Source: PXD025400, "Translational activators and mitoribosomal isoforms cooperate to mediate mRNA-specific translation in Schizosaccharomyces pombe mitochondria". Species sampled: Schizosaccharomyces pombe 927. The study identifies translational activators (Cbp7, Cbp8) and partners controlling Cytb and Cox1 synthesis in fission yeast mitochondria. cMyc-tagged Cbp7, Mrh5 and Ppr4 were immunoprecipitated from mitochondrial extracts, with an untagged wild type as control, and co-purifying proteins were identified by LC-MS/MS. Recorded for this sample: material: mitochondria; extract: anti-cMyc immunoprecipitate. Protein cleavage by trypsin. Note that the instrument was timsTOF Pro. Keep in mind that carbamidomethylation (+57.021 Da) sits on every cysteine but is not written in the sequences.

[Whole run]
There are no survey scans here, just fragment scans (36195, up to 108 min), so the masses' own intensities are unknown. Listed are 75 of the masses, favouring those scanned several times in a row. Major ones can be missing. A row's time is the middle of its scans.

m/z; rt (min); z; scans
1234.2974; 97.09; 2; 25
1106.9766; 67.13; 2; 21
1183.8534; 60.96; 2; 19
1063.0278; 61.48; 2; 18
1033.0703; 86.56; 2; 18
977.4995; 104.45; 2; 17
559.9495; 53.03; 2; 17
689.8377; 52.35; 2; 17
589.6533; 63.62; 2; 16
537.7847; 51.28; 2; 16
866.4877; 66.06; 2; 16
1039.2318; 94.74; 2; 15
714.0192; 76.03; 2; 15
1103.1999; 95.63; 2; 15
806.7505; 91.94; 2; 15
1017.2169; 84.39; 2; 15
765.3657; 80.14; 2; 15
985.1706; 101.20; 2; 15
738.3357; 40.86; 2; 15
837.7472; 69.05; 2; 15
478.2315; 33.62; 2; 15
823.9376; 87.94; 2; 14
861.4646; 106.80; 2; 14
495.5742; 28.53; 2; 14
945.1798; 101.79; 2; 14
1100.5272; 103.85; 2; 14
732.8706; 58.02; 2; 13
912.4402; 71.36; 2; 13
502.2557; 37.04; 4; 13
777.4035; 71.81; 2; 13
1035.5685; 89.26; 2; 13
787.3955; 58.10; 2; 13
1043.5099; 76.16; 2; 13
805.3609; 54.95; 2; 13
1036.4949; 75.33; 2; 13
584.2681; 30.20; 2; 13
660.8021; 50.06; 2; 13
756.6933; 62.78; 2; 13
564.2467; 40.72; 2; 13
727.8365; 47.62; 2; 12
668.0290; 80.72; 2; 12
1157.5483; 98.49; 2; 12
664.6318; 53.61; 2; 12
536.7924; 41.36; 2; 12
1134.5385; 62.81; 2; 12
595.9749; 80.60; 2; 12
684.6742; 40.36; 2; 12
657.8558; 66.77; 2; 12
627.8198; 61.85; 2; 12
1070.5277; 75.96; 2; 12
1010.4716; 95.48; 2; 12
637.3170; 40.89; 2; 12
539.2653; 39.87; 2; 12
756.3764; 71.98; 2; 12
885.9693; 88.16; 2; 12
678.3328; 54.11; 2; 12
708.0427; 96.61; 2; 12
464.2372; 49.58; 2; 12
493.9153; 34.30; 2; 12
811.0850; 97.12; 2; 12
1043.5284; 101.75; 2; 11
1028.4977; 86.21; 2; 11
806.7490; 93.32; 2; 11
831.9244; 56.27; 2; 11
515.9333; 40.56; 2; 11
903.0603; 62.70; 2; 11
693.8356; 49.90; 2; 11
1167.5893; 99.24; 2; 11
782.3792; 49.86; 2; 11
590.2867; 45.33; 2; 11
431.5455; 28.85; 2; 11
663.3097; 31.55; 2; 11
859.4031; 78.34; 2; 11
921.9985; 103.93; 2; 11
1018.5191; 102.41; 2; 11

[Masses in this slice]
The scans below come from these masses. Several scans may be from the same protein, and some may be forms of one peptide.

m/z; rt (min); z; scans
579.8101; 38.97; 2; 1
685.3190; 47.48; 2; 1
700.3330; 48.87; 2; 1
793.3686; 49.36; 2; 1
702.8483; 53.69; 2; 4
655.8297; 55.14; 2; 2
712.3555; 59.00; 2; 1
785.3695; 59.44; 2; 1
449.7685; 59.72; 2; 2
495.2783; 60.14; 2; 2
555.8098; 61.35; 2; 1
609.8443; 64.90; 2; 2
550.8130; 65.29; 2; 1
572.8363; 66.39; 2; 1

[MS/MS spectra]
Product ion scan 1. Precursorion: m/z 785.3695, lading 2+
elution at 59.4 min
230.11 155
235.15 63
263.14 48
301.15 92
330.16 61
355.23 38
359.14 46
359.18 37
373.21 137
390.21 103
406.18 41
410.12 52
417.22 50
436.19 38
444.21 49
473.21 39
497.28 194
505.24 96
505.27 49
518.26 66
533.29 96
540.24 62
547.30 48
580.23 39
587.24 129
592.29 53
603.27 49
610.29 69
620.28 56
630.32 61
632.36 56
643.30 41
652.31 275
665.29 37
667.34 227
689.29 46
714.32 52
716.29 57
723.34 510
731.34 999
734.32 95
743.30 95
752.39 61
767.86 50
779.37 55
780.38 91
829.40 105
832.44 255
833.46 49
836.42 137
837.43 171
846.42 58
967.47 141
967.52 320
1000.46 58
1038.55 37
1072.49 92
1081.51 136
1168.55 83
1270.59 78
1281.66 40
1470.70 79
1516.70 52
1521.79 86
Best candidate: TQATSNMIAFDASGR
P(correct): 99%
Protein: DNA topoisomerase 2 (top2, P08096)
Identified fragments: 723.34 = y7+; 652.31 = y6+; 230.11 = b2+; 967.47 = y9+; 836.42 = y8+; 1081.51 = y10+; 829.40 = b8-H2O+; 390.21 = y4+; 505.24 = y5+; 734.32 = b7+; 301.15 = b3+; 1168.55 = y11+; 716.29 = b7-H2O+; 603.27 = b6+

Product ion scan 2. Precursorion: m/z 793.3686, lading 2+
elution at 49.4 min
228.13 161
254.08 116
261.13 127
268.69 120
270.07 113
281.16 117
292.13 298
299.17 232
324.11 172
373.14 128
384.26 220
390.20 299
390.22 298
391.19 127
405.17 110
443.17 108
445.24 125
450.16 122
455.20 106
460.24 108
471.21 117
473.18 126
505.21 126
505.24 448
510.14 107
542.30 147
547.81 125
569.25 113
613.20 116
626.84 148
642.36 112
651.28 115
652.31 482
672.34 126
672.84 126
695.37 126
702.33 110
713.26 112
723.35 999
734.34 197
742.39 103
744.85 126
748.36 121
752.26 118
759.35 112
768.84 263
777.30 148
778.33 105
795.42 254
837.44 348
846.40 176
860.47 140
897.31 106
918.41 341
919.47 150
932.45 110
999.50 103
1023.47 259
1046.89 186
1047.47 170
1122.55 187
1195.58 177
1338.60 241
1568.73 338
Against scan 1, this peptide measures about 16.00 Da heavier. The peaks in common include scan 1's y4+, y5+, y6+ and y7+.
Best candidate: TQATSNM(ox)IAFDASGR
P(correct): 90%
Protein: DNA topoisomerase 2 (top2, P08096)
Identified fragments: 723.35 = y7+; 652.31 = y6+; 505.24 = y5+; 390.20 = y4+; 1338.60 = y13-H2O+; 734.34 = y14-NH3++; 919.47 = y9-CH4SO+

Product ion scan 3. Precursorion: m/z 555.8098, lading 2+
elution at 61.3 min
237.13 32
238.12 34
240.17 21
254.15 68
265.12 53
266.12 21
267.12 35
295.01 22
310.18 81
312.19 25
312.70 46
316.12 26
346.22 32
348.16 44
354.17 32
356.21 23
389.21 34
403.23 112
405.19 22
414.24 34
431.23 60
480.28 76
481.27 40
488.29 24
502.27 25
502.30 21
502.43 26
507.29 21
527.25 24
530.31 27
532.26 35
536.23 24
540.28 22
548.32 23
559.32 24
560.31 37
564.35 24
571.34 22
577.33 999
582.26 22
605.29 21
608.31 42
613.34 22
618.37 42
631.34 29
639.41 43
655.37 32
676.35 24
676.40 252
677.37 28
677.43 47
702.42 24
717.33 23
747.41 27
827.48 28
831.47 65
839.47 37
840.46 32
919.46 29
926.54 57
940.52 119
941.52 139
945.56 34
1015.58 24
Best candidate: AVTYVPGLYK
P(correct): 99%
Protein: DNA topoisomerase 2 (top2, P08096)
Identified fragments: 577.33 = y5+; 676.40 = y6+; 941.52 = y8+ isotope; 940.52 = y8+; 310.18 = y2+; 480.28 = y4+; 254.15 = b3-H2O+; 431.23 = internal-PGLY; 265.12 = internal-TY; 839.47 = y7+; 560.31 = y5-NH3+; 631.34 = b6+; 613.34 = b6-H2O+

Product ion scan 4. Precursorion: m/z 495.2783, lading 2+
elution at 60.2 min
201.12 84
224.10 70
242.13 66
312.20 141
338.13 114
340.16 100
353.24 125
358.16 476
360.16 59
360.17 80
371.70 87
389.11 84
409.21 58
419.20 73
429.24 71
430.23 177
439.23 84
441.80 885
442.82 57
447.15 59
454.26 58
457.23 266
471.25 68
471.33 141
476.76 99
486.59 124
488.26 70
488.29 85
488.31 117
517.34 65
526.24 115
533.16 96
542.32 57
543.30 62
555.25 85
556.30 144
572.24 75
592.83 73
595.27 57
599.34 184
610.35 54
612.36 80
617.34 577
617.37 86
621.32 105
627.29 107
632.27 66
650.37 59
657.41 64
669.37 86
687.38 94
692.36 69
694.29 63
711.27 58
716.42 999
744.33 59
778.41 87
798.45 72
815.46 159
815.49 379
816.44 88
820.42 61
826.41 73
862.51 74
Best candidate: SSVVEEVLK
P(correct): 98%
Protein: DNA topoisomerase 2 (top2, P08096)
Identified fragments: 716.42 = y6+; 617.34 = y5+; 358.16 = internal-VEE; 815.49 = y7+; 457.23 = internal-VVEE; 599.34 = y5-H2O+; 488.31 = y4+; 798.45 = y7-NH3+

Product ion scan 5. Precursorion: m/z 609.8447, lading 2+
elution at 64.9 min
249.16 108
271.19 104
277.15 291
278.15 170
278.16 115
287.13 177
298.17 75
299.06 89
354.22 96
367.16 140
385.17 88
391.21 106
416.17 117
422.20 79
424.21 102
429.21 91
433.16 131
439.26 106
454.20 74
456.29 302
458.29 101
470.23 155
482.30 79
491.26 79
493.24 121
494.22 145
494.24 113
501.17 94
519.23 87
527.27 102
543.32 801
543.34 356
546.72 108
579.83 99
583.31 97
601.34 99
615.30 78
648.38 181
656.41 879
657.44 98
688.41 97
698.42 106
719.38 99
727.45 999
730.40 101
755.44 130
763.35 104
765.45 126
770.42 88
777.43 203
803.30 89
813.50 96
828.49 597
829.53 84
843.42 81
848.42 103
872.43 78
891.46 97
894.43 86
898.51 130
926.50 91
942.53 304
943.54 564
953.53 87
Best candidate: YLNTALSPLAR
P(correct): 99%
Protein: DNA topoisomerase 2 (top2, P08096)
Identified fragments: 727.45 = y7+; 656.41 = y6+; 543.32 = y5+; 828.49 = y8+; 942.53 = y9+; 456.29 = y4+; 277.15 = b2+; 249.16 = a2+; 439.26 = y4-NH3+; 601.34 = p-NH3++; 843.42 = b8-NH3+

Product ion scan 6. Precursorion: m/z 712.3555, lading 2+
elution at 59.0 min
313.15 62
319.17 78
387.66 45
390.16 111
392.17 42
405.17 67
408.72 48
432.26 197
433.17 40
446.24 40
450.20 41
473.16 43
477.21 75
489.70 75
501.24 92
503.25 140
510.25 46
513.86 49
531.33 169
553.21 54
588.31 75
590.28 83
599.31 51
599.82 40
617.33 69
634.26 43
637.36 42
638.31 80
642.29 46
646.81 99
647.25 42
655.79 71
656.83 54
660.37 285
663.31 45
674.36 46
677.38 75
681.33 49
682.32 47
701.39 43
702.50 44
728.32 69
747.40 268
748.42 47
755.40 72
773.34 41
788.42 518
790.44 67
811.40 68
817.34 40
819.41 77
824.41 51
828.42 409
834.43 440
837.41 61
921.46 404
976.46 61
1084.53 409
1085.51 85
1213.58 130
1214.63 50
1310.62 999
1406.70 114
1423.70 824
Best candidate: LPEYSSSEVLGSR
P(correct): 99%
Protein: Probable ubiquitin fusion degradation protein C12B10.01c (SPAC12B10.01c, Q10435)
Identified fragments: 1310.62 = y12+; 1423.70 = p+; 834.43 = y8+; 1084.53 = y10+; 921.46 = y9+; 660.37 = y6+; 747.40 = y7+; 432.26 = y4+; 531.33 = y5+; 503.25 = b4+; 1213.58 = y11+; 646.81 = y12-H2O++; 590.28 = b5+; 319.17 = y3+; 408.72 = y8-H2O++

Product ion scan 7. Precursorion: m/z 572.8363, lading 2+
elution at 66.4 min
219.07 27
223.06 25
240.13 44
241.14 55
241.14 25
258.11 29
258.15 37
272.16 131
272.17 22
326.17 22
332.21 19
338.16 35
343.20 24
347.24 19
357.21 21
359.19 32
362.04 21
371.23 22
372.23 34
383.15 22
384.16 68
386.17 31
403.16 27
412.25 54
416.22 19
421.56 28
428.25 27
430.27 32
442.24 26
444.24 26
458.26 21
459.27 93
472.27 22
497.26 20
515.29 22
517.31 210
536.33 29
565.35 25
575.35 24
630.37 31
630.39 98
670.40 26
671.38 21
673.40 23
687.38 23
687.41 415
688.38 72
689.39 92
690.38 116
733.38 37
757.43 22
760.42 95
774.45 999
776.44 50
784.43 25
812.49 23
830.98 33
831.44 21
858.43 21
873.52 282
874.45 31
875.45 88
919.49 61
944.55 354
Best candidate: SLAVSGLSVVGR
P(correct): 99%
Protein: DNA topoisomerase 2 (top2, P08096)
Identified fragments: 774.45 = y8+; 687.41 = y7+; 944.55 = y10+; 873.52 = y9+; 517.31 = y5+; 272.16 = b3+; 630.39 = y6+; 240.13 = internal-AVS-H2O; 258.15 = internal-AVS; 428.25 = y9-H2O++; 670.40 = y7-NH3+; 343.20 = internal-SVVG; 371.23 = b4+; 515.29 = b6+; 458.26 = b5+

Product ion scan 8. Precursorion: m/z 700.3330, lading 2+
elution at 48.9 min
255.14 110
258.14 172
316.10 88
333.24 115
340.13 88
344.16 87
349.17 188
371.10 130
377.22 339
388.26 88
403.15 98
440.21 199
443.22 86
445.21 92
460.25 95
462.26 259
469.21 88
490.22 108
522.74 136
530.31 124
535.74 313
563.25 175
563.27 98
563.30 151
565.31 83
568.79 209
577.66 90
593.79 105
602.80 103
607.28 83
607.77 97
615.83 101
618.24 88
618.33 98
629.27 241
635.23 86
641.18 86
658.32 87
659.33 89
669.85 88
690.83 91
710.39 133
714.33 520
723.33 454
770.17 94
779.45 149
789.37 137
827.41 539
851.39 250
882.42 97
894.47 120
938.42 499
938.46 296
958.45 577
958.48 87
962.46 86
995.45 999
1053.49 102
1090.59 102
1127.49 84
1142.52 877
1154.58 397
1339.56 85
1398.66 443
Best candidate: VSAFGSQCTLSDK
P(correct): 99%
Protein: DNA topoisomerase 2 (top2, P08096)
Identified fragments: 995.45 = y9+; 1142.52 = y10+; 938.42 = b9+; 723.33 = y6+; 462.26 = y4+; 851.39 = y7+; 349.17 = y3+; 563.25 = y10-NH3++; 258.14 = b3+; 563.30 = y5+; 659.33 = b7-H2O+; 607.28 = y11++

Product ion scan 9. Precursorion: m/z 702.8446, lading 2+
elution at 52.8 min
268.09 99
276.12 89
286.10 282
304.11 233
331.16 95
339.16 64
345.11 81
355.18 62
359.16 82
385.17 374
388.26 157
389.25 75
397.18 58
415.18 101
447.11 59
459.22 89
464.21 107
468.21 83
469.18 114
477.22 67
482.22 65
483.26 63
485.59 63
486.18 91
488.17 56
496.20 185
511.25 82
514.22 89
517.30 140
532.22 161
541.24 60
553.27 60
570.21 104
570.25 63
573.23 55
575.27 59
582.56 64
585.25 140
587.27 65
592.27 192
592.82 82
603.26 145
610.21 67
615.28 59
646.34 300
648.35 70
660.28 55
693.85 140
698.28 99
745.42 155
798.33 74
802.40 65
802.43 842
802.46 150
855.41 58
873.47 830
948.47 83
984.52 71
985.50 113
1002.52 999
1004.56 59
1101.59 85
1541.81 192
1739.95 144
Best candidate: SDTVEAGVEEIQK
P(correct): 99%
Protein: Uncharacterized oxidoreductase C1739.08c (SPCC1739.08c, O74470)
Identified fragments: 1002.52 = y9+; 802.43 = y7+; 873.47 = y8+; 385.17 = b4-H2O+; 646.34 = y5+; 286.10 = b3-H2O+; 304.11 = b3+; 532.22 = b5+; 388.26 = y3+; 745.42 = y6+; 603.26 = b6+; 517.30 = y4+; 585.25 = b6-H2O+; 693.85 = p-H2O++; 985.50 = y9-NH3+; 514.22 = b5-H2O+; 276.12 = a3+; 1101.59 = y10+; 592.82 = y11-H2O++; 984.52 = y9-H2O+; 575.27 = a6+; 660.28 = b7+

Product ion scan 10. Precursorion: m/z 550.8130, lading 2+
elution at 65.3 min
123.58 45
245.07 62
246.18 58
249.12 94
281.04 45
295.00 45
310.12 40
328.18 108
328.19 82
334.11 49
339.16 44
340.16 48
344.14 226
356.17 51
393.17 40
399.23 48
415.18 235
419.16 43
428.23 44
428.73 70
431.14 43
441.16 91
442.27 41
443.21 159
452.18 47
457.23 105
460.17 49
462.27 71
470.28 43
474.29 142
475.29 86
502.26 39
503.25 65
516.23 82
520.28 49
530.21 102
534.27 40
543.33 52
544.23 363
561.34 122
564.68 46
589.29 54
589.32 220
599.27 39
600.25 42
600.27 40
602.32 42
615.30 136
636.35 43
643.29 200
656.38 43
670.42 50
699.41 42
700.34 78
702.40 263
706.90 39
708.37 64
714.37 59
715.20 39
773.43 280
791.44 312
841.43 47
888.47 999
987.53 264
Best candidate: IVDAIDEVVK
P(correct): 99%
Protein: DNA topoisomerase 2 (top2, P08096)
Identified fragments: 888.47 = y8+; 773.43 = y7+; 987.53 = y9+; 702.40 = y6+; 415.18 = internal-DAID; 344.14 = internal-DEV; 589.32 = y5+; 443.21 = internal-DEVV; 474.29 = y4+; 328.19 = b3+; 246.18 = y2+; 399.23 = b4+

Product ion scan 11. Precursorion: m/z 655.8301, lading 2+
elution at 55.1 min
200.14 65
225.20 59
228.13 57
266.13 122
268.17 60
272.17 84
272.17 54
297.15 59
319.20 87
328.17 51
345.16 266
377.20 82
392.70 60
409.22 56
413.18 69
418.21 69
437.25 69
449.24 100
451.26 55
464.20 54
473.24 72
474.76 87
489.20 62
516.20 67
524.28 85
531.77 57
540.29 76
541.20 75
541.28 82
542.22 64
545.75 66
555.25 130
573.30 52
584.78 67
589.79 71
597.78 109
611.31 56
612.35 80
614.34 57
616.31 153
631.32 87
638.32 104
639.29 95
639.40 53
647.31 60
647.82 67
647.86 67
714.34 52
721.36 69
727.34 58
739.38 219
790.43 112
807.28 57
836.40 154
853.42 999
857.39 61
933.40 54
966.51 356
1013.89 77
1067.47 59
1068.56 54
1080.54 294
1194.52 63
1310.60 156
Best candidate: VMNINTNSVYR
P(correct): 99%
Protein: Uncharacterized oxidoreductase C1739.08c (SPCC1739.08c, O74470)
Identified fragments: 853.42 = y7+; 966.51 = y8+; 1080.54 = y9+; 345.16 = b3+; 739.38 = y6+; 836.40 = y7-NH3+; 555.25 = b5-NH3+; 597.78 = y10-NH3++; 638.32 = y5+; 474.76 = y8-H2O++; 524.28 = y4+; 437.25 = y3+; 721.36 = y6-H2O+; 418.21 = y7-H2O++; 647.82 = p-NH3++ isotope; 200.14 = internal-NI-CO; 857.39 = b8-NH3+; 647.31 = p-NH3++; 228.13 = internal-NI; 531.77 = y9-H2O++

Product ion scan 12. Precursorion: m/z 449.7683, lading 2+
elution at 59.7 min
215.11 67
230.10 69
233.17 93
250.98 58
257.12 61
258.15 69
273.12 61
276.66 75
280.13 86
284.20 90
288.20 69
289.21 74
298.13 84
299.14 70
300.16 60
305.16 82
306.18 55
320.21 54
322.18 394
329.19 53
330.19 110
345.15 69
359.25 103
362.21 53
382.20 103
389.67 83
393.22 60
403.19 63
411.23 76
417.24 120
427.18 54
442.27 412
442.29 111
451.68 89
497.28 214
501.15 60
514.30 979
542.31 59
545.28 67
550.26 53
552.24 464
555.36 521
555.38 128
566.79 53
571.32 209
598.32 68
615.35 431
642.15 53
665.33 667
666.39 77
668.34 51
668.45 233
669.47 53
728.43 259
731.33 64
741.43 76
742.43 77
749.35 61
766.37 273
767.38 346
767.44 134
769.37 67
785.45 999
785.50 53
Best candidate: LGLTPELR
P(correct): 99%
Protein: Uncharacterized oxidoreductase C1739.08c (SPCC1739.08c, O74470)
Identified fragments: 785.45 = y7+; 514.30 = y4+; 615.35 = y5+; 728.43 = y6+; 497.28 = y4-NH3+; 767.44 = y7-H2O+; 417.24 = y3+; 288.20 = y2+; 598.32 = y5-NH3+

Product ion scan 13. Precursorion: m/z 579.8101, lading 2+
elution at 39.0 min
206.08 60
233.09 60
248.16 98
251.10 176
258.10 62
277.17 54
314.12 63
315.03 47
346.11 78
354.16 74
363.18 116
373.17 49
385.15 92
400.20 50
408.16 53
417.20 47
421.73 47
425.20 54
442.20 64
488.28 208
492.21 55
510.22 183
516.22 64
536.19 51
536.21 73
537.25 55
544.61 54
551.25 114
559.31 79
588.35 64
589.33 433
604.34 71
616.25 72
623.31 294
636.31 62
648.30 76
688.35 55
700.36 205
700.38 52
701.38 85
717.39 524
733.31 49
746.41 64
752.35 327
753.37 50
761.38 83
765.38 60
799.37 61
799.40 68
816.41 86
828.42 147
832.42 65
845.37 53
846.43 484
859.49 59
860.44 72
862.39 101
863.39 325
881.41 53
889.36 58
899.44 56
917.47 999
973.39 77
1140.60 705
Best candidate: QIAEQTEIAR
P(correct): 99%
Protein: Vacuolar-sorting protein snf7 (snf7, Q9P7F7)
Identified fragments: 917.47 = y8+; 717.39 = y6+; 846.43 = y7+; 589.33 = y5+; 488.28 = y4+; 700.36 = y6-NH3+; 828.42 = y7-H2O+; 425.20 = b4-NH3+

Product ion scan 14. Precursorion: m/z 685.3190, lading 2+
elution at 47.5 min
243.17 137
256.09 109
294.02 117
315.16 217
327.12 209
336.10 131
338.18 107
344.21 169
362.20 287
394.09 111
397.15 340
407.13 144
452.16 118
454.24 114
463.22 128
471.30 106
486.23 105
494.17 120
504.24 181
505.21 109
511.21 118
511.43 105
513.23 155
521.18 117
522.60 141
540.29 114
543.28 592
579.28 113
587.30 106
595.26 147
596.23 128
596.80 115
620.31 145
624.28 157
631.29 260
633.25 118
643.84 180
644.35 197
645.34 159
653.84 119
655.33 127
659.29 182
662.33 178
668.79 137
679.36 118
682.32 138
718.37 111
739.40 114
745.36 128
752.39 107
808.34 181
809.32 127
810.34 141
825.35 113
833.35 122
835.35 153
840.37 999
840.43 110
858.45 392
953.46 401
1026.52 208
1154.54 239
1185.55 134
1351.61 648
Best candidate: NTSNLSDEFNTK
P(correct): 75%
Protein: Probable ubiquitin fusion degradation protein C12B10.01c (SPAC12B10.01c, Q10435), if the peptide is right
Identified fragments: 840.37 = y7+; 953.46 = y8+; 362.20 = y3+; 1154.54 = y10+; 513.23 = b5-NH3+; 620.31 = y5-H2O+

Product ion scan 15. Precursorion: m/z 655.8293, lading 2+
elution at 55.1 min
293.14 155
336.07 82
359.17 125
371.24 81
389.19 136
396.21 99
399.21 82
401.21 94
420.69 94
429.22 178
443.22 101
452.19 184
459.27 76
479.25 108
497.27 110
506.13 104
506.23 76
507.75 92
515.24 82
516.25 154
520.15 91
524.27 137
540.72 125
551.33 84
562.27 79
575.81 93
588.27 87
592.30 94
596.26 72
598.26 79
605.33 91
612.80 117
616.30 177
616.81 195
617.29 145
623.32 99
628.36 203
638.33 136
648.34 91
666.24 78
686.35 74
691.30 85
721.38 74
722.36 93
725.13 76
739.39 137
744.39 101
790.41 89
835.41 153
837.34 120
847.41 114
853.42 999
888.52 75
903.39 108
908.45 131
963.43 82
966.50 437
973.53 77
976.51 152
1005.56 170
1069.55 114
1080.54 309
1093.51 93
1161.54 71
Same precursor as scan 11 and at about the same time. Recurring here: scan 11's y4+, y5+, y6+, y7+, y8+ and y9+.
Best candidate: VMNINTNSVYR
P(correct): 99%
Protein: Uncharacterized oxidoreductase C1739.08c (SPCC1739.08c, O74470)
Identified fragments: 853.42 = y7+; 966.50 = y8+; 1080.54 = y9+; 835.41 = y7-H2O+; 524.27 = y4+; 739.39 = y6+; 638.33 = y5+; 443.22 = internal-NINT; 722.36 = y6-NH3+

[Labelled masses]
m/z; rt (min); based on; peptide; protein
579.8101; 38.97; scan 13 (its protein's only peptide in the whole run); QIAEQTEIAR; snf7 (rests on one peptide)
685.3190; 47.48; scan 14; NTSNLSDEFNTK (uncertain); SPAC12B10.01c, if the peptide is right
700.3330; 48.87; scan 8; VSAFGSQCTLSDK; top2
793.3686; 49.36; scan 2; TQATSNM(ox)IAFDASGR; top2
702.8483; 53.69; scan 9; SDTVEAGVEEIQK; SPCC1739.08c
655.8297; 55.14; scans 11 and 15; VMNINTNSVYR; SPCC1739.08c
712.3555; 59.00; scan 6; LPEYSSSEVLGSR; SPAC12B10.01c
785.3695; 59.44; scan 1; TQATSNMIAFDASGR; top2
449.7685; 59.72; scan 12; LGLTPELR; SPCC1739.08c
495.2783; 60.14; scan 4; SSVVEEVLK; top2
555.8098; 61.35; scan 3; AVTYVPGLYK; top2
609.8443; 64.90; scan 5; YLNTALSPLAR; top2
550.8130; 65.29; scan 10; IVDAIDEVVK; top2
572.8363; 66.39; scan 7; SLAVSGLSVVGR; top2

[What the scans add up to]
- Scans 1, 2, 3, 4, 5, 7, 8 and 10: 7 peptides of DNA topoisomerase 2 (top2, P08096). These scans cover residues 119-128, 379-388, 430-442, 450-458, 511-522, 835-845 and 1023-1037 of its 1485 residues.
- Scans 9, 11, 12 and 15: 3 peptides of Uncharacterized oxidoreductase C1739.08c (SPCC1739.08c, O74470). These scans cover residues 82-94, 125-135 and 226-233 of its 261 residues.